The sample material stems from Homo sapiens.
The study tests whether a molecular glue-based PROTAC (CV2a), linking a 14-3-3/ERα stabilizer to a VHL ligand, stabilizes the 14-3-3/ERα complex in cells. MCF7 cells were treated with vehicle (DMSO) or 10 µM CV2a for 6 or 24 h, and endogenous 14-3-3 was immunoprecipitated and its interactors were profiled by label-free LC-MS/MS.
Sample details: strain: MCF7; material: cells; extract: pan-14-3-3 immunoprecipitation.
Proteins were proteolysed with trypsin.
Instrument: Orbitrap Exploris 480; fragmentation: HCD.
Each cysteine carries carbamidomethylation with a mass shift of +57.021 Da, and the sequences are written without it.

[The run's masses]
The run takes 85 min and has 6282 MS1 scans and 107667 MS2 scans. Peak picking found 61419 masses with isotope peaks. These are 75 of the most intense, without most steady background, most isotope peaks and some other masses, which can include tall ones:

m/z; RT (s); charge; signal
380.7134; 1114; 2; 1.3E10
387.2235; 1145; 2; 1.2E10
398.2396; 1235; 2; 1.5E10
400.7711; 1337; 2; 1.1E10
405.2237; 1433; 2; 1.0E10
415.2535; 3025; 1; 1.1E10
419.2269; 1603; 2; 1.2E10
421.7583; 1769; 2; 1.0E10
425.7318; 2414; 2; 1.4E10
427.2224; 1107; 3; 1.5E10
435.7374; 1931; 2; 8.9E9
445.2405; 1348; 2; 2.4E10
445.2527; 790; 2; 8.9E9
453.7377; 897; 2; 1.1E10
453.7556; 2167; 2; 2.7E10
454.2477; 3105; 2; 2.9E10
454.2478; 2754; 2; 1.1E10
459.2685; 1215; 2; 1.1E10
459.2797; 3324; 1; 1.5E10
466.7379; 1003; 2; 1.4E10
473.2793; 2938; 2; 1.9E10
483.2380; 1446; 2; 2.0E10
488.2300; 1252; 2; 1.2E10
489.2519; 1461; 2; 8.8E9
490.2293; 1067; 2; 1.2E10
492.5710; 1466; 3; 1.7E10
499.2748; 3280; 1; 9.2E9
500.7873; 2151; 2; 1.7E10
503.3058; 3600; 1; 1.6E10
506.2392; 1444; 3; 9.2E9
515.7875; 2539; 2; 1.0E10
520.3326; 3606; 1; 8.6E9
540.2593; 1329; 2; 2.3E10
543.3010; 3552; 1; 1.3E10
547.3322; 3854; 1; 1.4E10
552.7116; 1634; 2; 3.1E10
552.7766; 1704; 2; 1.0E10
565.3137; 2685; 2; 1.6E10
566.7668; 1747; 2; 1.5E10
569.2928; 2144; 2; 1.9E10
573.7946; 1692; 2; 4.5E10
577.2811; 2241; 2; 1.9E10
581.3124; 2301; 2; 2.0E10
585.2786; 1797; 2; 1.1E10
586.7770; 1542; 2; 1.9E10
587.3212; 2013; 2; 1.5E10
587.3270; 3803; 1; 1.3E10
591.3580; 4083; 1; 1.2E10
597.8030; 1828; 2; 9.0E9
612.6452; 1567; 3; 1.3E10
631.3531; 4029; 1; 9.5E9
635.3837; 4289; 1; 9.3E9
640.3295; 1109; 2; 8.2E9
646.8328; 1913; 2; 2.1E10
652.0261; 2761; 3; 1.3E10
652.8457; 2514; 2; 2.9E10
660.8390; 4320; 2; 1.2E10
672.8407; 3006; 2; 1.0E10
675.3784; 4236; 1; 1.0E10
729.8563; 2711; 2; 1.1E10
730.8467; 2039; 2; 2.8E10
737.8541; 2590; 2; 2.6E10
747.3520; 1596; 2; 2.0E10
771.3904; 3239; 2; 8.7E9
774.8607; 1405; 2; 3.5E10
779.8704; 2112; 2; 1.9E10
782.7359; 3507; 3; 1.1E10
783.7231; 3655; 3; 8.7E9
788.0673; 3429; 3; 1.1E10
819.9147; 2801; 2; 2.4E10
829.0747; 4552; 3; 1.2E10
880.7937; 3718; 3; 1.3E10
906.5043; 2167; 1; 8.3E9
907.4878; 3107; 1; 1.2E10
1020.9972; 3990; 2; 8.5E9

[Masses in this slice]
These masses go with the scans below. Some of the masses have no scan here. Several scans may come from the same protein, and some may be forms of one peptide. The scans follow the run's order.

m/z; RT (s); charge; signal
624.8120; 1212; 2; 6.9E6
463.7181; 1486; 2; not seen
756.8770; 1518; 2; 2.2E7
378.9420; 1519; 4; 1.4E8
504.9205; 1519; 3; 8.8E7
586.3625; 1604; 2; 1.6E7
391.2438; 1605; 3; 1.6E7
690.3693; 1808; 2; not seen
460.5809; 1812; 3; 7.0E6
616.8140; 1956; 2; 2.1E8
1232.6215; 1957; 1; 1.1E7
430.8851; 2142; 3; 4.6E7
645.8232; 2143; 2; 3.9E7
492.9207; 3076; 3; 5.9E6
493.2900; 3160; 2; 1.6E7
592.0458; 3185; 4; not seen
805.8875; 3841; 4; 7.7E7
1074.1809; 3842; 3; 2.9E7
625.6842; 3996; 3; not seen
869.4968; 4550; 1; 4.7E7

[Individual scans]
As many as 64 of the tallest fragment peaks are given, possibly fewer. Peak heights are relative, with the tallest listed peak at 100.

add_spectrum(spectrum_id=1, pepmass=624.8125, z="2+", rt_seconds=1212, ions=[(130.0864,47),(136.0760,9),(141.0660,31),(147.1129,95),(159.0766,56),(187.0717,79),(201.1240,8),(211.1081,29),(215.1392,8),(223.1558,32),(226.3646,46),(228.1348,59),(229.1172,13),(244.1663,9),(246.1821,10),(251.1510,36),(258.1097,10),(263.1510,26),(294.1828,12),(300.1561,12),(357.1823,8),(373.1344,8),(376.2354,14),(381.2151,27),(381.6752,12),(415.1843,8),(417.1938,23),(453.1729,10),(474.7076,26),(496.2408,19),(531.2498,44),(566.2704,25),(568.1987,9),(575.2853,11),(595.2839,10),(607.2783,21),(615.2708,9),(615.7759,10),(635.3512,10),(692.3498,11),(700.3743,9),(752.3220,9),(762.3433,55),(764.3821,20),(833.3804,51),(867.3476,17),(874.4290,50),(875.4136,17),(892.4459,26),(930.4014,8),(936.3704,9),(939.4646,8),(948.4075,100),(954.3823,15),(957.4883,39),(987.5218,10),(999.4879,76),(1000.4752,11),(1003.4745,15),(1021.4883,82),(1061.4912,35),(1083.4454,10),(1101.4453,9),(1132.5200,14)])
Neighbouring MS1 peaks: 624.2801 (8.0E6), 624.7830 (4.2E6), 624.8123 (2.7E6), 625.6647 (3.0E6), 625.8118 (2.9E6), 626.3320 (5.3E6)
Ion assignments:
y1	147.11
y2	246.18
y5	635.35
y6	764.38
y7	892.45
y8	1021.49
b2	228.13
y1-NH3	130.09
y7-H2O	874.43
y7-NH3	875.41
y8-CH4SO	957.49
y8-H2O	1003.47
y9-NH3	1132.52
y9-H2O++	566.27
b2-NH3	211.11
Ranked matches:
- VQEQEM[Oxidation]ELVK 99%
Source protein: Echinoderm microtubule-associated protein-like 3 (EML3, Q32P44)

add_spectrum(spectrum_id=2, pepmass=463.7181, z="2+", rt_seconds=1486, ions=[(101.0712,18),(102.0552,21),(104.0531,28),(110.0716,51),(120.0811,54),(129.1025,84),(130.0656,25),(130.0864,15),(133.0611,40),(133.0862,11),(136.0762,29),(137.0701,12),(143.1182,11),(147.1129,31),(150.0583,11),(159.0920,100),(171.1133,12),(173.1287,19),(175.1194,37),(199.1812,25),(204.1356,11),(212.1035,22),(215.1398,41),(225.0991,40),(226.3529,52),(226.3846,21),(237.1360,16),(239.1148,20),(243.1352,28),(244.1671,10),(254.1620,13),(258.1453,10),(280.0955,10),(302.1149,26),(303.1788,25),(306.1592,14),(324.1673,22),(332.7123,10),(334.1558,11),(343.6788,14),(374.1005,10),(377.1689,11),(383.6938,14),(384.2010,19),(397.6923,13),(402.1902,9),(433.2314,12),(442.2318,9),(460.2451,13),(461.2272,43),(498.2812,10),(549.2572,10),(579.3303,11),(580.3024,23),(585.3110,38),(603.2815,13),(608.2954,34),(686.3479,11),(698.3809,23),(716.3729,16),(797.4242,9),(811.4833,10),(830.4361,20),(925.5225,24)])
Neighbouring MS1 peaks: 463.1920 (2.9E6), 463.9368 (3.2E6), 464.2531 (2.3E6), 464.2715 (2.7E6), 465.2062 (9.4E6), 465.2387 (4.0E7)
Ion assignments:
y1	133.06
b2	225.10
b3	324.17
b4	461.23
b5	608.30
b6++	397.69
y2-NH3	302.11
b3-H2O	306.16
a4	433.23
a5	580.30
int. VHF	384.20
imm H	110.07
imm F	120.08
imm W	159.09
Ranked matches:
- SHVHFWN 90%
Source protein: Echinoderm microtubule-associated protein-like 3 (EML3, Q32P44)

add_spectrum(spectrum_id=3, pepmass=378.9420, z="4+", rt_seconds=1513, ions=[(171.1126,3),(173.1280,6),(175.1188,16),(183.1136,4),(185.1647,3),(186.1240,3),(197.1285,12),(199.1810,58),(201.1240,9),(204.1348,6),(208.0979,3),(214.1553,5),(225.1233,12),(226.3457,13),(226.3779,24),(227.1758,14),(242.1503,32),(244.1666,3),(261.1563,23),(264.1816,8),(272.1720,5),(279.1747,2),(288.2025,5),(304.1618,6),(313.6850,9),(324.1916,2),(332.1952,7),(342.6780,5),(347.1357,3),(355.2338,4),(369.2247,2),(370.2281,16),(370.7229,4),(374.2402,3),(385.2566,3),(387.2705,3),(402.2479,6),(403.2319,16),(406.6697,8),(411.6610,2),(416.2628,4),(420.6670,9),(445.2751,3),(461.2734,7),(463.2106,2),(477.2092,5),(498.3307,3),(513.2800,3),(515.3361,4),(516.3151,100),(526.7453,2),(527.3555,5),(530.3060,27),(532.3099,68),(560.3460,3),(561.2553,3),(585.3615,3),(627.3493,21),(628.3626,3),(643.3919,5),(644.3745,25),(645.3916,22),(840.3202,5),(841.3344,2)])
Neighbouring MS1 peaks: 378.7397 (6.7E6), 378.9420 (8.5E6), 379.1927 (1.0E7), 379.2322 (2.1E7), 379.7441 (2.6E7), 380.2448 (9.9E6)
Ion assignments:
y2	204.13
y3	261.16
y4	374.24
y5	461.27
y6	560.35
b7++	420.67
b8++	477.21
b9++	526.75
y2-H2O	186.12
b7-H2O++	411.66
b10-H2O++	561.26
Ranked matches:
- FTHDDSHLVSLGGK 90%
Source protein: Echinoderm microtubule-associated protein-like 3 (EML3, Q32P44)

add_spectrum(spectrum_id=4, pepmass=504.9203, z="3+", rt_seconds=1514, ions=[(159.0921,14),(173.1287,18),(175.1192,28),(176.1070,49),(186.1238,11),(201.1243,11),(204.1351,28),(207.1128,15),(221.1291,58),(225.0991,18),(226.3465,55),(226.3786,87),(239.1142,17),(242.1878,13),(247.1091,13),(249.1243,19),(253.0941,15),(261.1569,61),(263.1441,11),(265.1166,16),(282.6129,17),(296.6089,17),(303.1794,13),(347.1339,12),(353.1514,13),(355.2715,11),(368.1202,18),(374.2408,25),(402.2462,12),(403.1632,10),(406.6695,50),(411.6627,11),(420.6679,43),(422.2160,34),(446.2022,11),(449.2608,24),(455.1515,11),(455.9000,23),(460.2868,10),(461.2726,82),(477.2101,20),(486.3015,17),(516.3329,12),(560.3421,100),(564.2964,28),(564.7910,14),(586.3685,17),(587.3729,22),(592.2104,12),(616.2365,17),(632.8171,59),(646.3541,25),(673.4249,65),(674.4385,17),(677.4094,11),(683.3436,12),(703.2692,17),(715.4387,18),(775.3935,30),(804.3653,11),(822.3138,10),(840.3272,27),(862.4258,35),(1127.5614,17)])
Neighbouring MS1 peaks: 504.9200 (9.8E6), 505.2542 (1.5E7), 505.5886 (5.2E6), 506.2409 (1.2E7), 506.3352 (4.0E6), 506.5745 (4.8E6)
The same neutral mass as scan 3, at another charge and at about the same time. The peaks in common include that scan's b7++, b8++, y2, y3, y4, y5 and y6.
Ion assignments:
y2	204.14
y3	261.16
y4	374.24
y5	461.27
y6	560.34
y7	673.42
y9++	449.26
y11	1127.56
y12++	632.82
y12+++	422.22
y13++	683.34
y13+++	455.90
b2	249.12
b5	616.24
b6	703.27
b7	840.33
b7++	420.67
b8++	477.21
y2-H2O	186.12
b7-H2O	822.31
b7-H2O++	411.66
a2	221.13
int. SL-CO	173.13
int. SL	201.12
int. SH	225.10
int. TH	239.11
int. HD	253.09
int. HDD	368.12
int. HDDS	455.15
Ranked matches:
- FTHDDSHLVSLGGK 99%
Source protein: Echinoderm microtubule-associated protein-like 3 (EML3, Q32P44)
Probably co-isolated: FSEGEATLR [z=2] - y1 175.12, y4 460.29, y6 646.35, y7 775.39, y8 862.43

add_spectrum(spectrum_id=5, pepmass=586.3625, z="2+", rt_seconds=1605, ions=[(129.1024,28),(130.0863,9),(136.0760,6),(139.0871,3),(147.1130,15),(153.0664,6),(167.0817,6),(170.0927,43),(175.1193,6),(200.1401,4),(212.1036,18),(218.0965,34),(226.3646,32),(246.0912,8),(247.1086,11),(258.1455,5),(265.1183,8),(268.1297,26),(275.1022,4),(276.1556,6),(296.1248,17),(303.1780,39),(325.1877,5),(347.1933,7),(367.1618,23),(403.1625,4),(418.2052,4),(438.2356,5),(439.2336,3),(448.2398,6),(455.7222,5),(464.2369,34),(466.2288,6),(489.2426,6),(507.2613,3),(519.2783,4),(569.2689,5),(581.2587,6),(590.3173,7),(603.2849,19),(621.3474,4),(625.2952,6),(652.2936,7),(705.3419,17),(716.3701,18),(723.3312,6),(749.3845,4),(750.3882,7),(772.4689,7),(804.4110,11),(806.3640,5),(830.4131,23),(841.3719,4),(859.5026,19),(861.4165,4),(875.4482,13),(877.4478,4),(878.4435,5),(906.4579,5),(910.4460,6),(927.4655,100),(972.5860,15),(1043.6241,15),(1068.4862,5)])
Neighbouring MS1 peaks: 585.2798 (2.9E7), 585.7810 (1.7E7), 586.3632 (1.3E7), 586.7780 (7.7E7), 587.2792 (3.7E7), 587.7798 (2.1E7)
Ion assignments:
y1	175.12
y7	772.47
y8	859.50
y9	972.59
y10	1043.62
b2	200.14
Ranked matches:
- KAISSANLLVR 90%
Source protein: Echinoderm microtubule-associated protein-like 3 (EML3, Q32P44)

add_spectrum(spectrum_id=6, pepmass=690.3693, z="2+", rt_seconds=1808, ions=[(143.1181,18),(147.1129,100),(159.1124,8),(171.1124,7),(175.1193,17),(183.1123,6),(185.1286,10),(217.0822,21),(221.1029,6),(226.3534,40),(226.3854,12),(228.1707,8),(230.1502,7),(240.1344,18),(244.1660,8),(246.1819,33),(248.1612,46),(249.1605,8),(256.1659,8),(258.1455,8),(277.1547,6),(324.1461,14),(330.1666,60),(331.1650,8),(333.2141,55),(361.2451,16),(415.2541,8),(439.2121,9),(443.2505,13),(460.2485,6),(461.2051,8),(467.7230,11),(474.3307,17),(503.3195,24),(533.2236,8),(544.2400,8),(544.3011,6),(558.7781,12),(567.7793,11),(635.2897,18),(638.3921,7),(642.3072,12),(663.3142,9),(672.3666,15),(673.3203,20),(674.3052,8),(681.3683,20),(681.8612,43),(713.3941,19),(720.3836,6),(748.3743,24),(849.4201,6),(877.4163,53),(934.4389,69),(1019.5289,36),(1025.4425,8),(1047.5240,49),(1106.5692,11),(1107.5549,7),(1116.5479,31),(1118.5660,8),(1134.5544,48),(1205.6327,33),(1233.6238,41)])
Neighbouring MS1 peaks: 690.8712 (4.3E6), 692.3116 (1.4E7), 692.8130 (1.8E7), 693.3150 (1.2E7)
Ion assignments:
y1	147.11
y2	246.18
y3	333.21
y5	503.32
b5	635.29
b6	748.37
b7	877.42
b7++	439.21
b8	934.44
b8++	467.72
b9	1047.52
b10	1134.55
b10++	567.78
b11	1233.62
y2-H2O	228.17
b10-H2O	1116.55
b10-H2O++	558.78
a6	720.38
a7	849.42
a9	1019.53
a11	1205.63
precursor-H2O++	681.37
precursor-NH3++	681.86
int. GI-CO	143.12
int. GI	171.11
int. GIS-H2O	240.13
int. GIS	258.15
Ranked matches:
- RSNYNLEGISVK 99%
Source protein: Echinoderm microtubule-associated protein-like 3 (EML3, Q32P44)

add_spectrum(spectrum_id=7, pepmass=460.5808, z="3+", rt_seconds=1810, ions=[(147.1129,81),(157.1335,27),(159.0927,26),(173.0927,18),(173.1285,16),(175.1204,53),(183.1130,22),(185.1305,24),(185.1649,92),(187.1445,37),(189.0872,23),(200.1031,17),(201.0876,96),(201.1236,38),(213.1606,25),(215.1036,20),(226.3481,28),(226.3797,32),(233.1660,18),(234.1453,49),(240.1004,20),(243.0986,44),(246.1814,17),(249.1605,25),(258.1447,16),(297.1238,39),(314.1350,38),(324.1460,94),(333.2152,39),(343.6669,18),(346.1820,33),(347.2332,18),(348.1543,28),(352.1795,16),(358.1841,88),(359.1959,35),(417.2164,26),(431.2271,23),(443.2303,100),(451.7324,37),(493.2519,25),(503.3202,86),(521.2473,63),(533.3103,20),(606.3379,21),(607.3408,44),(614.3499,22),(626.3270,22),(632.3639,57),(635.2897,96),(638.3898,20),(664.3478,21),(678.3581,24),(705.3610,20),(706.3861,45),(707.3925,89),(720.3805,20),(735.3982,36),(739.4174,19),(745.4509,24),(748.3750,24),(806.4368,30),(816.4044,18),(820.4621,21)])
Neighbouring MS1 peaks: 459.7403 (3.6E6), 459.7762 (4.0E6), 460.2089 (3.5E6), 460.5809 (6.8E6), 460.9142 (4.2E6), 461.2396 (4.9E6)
Same neutral mass as scan 6, in a different charge state and at about the same time. Shared peaks include scan 6's b5, b6, y1, y2, y3 and y5.
Ion assignments:
y1	147.11
y2	246.18
y3	333.22
y5	503.32
y6	632.36
y7	745.45
b3	358.18
b4	521.25
b5	635.29
b6	748.38
y6-H2O	614.35
a4	493.25
a6	720.38
int. GIS	258.14
Ranked matches:
- RSNYNLEGISVK 99%
Source protein: Echinoderm microtubule-associated protein-like 3 (EML3, Q32P44)

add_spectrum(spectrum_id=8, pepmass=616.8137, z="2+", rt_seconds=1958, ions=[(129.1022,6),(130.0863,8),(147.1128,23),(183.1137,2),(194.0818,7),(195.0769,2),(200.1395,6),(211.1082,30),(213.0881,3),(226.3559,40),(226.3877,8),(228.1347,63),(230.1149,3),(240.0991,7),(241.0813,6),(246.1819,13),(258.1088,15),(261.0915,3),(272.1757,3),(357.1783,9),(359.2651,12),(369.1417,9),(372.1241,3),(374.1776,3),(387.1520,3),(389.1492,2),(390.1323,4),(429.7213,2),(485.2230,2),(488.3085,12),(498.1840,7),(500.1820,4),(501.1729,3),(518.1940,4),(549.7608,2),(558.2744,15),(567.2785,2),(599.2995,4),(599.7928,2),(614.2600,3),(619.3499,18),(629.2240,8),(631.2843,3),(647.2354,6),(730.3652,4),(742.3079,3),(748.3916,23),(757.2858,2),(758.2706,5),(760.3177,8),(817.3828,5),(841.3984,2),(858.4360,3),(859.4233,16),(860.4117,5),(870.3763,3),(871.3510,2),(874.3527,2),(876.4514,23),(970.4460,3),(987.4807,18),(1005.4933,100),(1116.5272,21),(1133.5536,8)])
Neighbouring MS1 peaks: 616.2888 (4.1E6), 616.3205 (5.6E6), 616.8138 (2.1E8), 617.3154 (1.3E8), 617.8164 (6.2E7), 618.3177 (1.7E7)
Compared with scan 1, this peptide measures about 16.00 Da lighter. Shared peaks include scan 1's b2, y1 and y2. Moved by the same mass: that scan's y5 to 619.35, y6 to 748.39, y7 to 876.45, y8 to 1005.49.
Ion assignments:
y1	147.11
y2	246.18
y3	359.27
y4	488.31
y5	619.35
y6	748.39
y7	876.45
y8	1005.49
y9	1133.55
y9++	567.28
b2	228.13
b3	357.18
y1-H2O	129.10
y1-NH3	130.09
y7-H2O	858.44
y7-NH3	859.42
y7-H2O++	429.72
y8-H2O	987.48
y9-NH3	1116.53
y9-H2O++	558.27
b2-NH3	211.11
a2	200.14
int. QE-CO	230.11
int. QE-H2O	240.10
int. QE	258.11
int. EM	261.09
int. EQE-H2O	369.14
int. EME-H2O	372.12
int. MEL	374.18
int. EQE	387.15
int. QEM	389.15
int. EME	390.13
int. EQEM	518.19
Ranked matches:
- VQEQEMELVK 99%
Source protein: Echinoderm microtubule-associated protein-like 3 (EML3, Q32P44)

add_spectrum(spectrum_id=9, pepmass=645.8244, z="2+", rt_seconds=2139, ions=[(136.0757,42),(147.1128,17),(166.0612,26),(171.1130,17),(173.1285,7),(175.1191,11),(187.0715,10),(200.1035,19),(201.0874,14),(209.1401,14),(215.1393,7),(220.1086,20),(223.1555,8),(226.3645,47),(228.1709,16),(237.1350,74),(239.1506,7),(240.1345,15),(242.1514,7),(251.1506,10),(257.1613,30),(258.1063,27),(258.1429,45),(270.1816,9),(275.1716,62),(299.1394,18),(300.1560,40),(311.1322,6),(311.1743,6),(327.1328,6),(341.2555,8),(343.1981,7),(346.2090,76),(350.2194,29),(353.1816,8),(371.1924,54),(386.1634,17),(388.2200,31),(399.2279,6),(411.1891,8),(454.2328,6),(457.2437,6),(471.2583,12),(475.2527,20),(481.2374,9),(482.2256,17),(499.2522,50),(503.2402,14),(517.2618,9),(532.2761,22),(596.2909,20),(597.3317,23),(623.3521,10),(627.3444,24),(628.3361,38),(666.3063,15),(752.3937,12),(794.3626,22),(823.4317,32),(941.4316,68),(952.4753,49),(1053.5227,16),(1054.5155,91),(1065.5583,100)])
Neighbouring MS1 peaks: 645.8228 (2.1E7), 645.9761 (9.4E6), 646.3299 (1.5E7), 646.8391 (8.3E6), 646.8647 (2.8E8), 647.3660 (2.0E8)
Ion assignments:
y1	175.12
y4	503.24
y5	666.31
y6	794.36
y7	941.43
y8	1054.52
y9++	596.29
b2	237.14
b3	350.22
a2	209.14
imm Y	136.08
Ranked matches:
- VHLFQYPCAR 99%
Source protein: Echinoderm microtubule-associated protein-like 3 (EML3, Q32P44)

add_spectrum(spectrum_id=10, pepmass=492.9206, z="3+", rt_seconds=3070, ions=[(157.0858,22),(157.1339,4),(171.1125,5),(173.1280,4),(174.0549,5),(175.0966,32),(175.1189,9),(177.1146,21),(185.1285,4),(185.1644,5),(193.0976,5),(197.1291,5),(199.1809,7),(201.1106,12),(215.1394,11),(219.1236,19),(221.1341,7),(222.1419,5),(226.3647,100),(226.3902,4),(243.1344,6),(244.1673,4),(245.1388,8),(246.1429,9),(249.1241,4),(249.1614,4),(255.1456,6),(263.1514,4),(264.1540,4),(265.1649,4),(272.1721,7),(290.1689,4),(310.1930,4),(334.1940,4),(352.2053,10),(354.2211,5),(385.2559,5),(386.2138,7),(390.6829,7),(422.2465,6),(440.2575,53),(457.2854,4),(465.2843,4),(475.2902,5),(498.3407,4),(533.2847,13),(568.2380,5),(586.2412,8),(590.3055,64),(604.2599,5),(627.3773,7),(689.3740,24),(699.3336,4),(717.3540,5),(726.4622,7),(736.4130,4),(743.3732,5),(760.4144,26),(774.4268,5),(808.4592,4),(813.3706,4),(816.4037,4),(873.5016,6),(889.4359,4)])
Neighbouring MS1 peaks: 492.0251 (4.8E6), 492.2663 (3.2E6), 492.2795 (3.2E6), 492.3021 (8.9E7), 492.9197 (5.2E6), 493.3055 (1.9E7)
Ion assignments:
y1	175.12
y2	272.17
y3	386.21
y4	533.28
y5	590.31
y6	689.37
y7	760.41
y8	873.50
b6	604.26
b7	717.35
y2-NH3	255.15
b6-H2O	586.24
b7-H2O	699.33
Ranked matches:
- STNDSVLAVGFNPR 99%
Source protein: Echinoderm microtubule-associated protein-like 3 (EML3, Q32P44)

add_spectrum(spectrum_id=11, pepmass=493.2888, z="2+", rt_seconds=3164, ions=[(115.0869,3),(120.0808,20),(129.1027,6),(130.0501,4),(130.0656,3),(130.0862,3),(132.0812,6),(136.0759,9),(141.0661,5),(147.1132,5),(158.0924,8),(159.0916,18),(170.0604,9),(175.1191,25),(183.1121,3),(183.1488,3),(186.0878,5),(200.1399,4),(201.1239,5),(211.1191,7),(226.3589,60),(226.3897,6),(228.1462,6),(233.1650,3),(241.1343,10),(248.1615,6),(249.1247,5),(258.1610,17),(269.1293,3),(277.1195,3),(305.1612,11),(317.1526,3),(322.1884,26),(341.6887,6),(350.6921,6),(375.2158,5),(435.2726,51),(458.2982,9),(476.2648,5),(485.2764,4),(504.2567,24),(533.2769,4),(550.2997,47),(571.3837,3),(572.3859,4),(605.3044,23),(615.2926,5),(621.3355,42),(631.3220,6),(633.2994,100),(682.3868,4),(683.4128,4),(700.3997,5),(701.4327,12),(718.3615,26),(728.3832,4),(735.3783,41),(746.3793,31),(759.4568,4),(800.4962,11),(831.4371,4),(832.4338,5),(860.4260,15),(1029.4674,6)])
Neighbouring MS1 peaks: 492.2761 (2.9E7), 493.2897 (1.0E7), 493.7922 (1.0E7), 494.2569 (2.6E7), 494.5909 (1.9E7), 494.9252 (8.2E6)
Ion assignments:
y1	175.12
y2	322.19
y3	435.27
y5	700.40
y5++	350.69
b5	550.30
y1-NH3	158.09
y2-NH3	305.16
b5-NH3	533.28
imm F	120.08
Ranked matches:
- KGVQHIFR picked at isotope +1 55%
- WVELPITK 20%
- none of these 25%
Another sequence also explains some of the peaks.
Source protein: Striated muscle preferentially expressed protein kinase (SPEG, Q15772), if the peptide is right

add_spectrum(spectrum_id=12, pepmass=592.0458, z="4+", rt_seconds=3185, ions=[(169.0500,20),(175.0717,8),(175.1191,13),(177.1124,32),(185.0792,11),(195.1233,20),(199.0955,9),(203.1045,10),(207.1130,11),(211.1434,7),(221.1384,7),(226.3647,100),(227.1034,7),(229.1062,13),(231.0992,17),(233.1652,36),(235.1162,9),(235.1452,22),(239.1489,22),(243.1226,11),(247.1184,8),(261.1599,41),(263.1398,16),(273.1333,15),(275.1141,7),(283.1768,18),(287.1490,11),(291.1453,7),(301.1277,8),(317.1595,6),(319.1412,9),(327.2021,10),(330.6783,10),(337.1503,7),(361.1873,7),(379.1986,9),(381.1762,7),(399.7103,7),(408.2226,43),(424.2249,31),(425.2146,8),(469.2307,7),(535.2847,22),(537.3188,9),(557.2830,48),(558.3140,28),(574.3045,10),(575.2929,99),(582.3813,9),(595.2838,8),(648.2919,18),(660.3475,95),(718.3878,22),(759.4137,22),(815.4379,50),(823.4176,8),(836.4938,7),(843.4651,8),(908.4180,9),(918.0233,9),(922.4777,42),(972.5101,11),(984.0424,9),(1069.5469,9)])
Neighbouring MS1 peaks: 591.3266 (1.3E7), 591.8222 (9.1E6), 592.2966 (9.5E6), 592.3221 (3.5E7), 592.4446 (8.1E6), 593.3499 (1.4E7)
Ion assignments:
y1	175.12
y7	718.39
y8	815.44
y8++	408.22
b7	908.42
b11++	648.29
y8-NH3++	399.71
Ranked matches:
- SHVHFWNWSGGVGVPGNGTLTR 60%
- none of these 40%
Source protein: Echinoderm microtubule-associated protein-like 3 (EML3, Q32P44), if the peptide is right

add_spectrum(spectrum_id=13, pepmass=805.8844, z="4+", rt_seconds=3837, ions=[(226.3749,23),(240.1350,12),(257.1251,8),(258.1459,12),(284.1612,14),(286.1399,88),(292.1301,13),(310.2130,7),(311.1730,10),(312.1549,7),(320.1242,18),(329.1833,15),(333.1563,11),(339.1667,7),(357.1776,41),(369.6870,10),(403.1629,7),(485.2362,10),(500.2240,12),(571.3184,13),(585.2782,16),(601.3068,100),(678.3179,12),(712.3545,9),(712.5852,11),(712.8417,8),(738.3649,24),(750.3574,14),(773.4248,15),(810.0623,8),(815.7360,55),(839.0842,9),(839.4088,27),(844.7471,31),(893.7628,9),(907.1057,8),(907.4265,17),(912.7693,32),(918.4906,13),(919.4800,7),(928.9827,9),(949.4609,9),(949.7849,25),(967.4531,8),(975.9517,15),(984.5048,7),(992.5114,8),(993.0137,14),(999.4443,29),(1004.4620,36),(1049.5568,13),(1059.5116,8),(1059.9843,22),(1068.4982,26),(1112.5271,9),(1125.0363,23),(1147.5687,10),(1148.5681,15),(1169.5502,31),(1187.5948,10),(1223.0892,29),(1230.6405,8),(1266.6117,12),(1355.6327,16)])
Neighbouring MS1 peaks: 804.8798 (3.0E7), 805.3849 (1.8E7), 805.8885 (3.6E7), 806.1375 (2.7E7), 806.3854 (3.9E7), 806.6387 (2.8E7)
Ion assignments:
y5	601.31
y6	738.36
y6++	369.69
y7	839.41
y8	999.44
y8++	500.22
y9	1112.53
y10	1169.55
y10++	585.28
y11	1355.63
y11++	678.32
y15++	907.43
y16++	975.95
y17++	1004.46
y18++	1068.50
y19++	1125.04
y19+++	750.36
y21++	1223.09
y21+++	815.74
y22++	1266.61
y22+++	844.75
y23+++	893.76
y24+++	912.77
b3	286.14
b4	357.18
b5	485.24
y18-NH3++	1059.98
b4-H2O	339.17
a3	258.15
a4	329.18
int. AQG	257.13
int. SPV	284.16
int. GFS	292.13
int. PVI	310.21
int. QGF	333.16
Ranked matches:
- GDLAQGFSPVIQGHTDELWGLCTHPSQNR 99%
Source protein: Echinoderm microtubule-associated protein-like 3 (EML3, Q32P44)

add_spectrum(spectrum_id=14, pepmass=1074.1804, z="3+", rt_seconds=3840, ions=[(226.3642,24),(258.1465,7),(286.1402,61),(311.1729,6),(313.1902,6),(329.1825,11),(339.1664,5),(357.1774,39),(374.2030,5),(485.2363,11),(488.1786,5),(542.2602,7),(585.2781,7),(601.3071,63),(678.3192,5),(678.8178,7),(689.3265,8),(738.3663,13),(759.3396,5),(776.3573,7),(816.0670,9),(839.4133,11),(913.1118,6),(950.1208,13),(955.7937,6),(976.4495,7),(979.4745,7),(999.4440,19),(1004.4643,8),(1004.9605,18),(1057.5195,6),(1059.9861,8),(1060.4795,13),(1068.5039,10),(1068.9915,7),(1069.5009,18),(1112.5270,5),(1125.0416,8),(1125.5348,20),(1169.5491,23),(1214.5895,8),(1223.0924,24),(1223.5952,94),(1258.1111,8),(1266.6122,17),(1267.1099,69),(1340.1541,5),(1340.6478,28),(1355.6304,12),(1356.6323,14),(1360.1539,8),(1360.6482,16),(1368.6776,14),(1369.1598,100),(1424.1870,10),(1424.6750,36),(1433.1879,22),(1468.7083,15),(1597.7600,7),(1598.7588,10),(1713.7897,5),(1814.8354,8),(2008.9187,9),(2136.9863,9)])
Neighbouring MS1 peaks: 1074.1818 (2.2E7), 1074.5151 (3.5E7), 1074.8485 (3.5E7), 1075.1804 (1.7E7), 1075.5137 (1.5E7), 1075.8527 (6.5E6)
The same neutral mass as scan 13, in a different charge state and at about the same time. The peaks in common include that scan's y10, y10++, y11, y11++, y17++, y19++, y21++ and y22++.
Ion assignments:
y5	601.31
y6	738.37
y7	839.41
y8	999.44
y9	1112.53
y10	1169.55
y10++	585.28
y11	1355.63
y11++	678.32
y12	1468.71
y13	1597.76
y17++	1004.46
y19++	1125.04
y21++	1223.09
y22++	1266.61
y23++	1340.15
b3	286.14
b4	357.18
b5	485.24
b6	542.26
b7	689.33
b8	776.36
y18-NH3++	1059.99
y21-NH3++	1214.59
b4-H2O	339.17
b8-NH3	759.34
a3	258.15
a4	329.18
int. LAQ	313.19
y11++ iso1	678.82
y18-NH3++ iso1	1060.48
y19++ iso1	1125.53
y11 iso1	1356.63
y13 iso1	1598.76
Ranked matches:
- GDLAQGFSPVIQGHTDELWGLCTHPSQNR 99%
Source protein: Echinoderm microtubule-associated protein-like 3 (EML3, Q32P44)

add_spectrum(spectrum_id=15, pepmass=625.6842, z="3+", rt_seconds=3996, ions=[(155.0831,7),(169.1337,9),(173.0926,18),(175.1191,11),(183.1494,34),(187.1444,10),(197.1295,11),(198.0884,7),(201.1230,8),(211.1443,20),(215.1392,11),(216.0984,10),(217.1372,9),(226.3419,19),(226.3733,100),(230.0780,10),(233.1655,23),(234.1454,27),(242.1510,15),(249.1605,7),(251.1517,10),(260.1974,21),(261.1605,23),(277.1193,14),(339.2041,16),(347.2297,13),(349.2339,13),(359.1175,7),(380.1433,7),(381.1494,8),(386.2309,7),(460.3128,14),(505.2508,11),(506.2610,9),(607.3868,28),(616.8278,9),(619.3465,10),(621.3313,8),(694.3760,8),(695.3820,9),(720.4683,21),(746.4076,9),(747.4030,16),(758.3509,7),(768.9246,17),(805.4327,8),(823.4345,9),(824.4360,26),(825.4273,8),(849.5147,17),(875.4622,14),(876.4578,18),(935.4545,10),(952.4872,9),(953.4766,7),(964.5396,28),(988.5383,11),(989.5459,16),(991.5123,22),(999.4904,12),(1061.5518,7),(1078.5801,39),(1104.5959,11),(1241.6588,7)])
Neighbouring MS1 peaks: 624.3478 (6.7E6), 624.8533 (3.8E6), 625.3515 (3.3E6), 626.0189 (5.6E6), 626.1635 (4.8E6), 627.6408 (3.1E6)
Ion assignments:
y2	260.20
y3++	187.14
y7	805.43
y8	991.51
y9	1104.60
y10	1241.66
y10++	621.33
y13++	768.92
b2	211.14
b3	339.20
b7++	386.23
y14-NH3++	824.44
a2	183.15
Ranked matches:
- PLQPVVHIWDSETLLK 99%
Source protein: Echinoderm microtubule-associated protein-like 3 (EML3, Q32P44)

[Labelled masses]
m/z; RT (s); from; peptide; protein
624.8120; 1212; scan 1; VQEQEM[Oxidation]ELVK; EML3
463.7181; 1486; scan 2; SHVHFWN; EML3
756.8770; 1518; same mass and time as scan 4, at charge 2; FTHDDSHLVSLGGK; EML3
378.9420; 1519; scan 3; FTHDDSHLVSLGGK; EML3
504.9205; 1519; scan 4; FTHDDSHLVSLGGK; EML3
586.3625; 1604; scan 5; KAISSANLLVR; EML3
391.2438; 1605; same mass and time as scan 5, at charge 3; KAISSANLLVR; EML3
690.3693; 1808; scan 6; RSNYNLEGISVK; EML3
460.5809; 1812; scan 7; RSNYNLEGISVK; EML3
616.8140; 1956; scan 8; VQEQEMELVK; EML3
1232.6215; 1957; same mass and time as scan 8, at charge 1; VQEQEMELVK; EML3
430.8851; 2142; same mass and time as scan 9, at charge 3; VHLFQYPCAR; EML3
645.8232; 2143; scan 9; VHLFQYPCAR; EML3
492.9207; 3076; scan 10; STNDSVLAVGFNPR; EML3
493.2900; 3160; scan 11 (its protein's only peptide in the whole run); KGVQHIFR picked at isotope +1 (uncertain); SPEG, if the peptide is right (rests on one peptide)
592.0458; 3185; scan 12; SHVHFWNWSGGVGVPGNGTLTR (uncertain); EML3, if the peptide is right
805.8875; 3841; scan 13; GDLAQGFSPVIQGHTDELWGLCTHPSQNR; EML3
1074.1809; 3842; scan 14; GDLAQGFSPVIQGHTDELWGLCTHPSQNR; EML3
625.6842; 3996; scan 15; PLQPVVHIWDSETLLK; EML3
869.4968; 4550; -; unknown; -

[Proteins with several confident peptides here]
- Scans 1, 2, 3, 4, 5, 6, 7, 8, 9, 10, 13, 14 and 15: 9 peptides of Echinoderm microtubule-associated protein-like 3 (EML3, Q32P44). These scans cover residues 25-34, 173-183, 206-217, 334-349, 403-416, 427-433, 583-611, 818-827 and 847-860 of its 896 residues. Scan 12 may belong here too.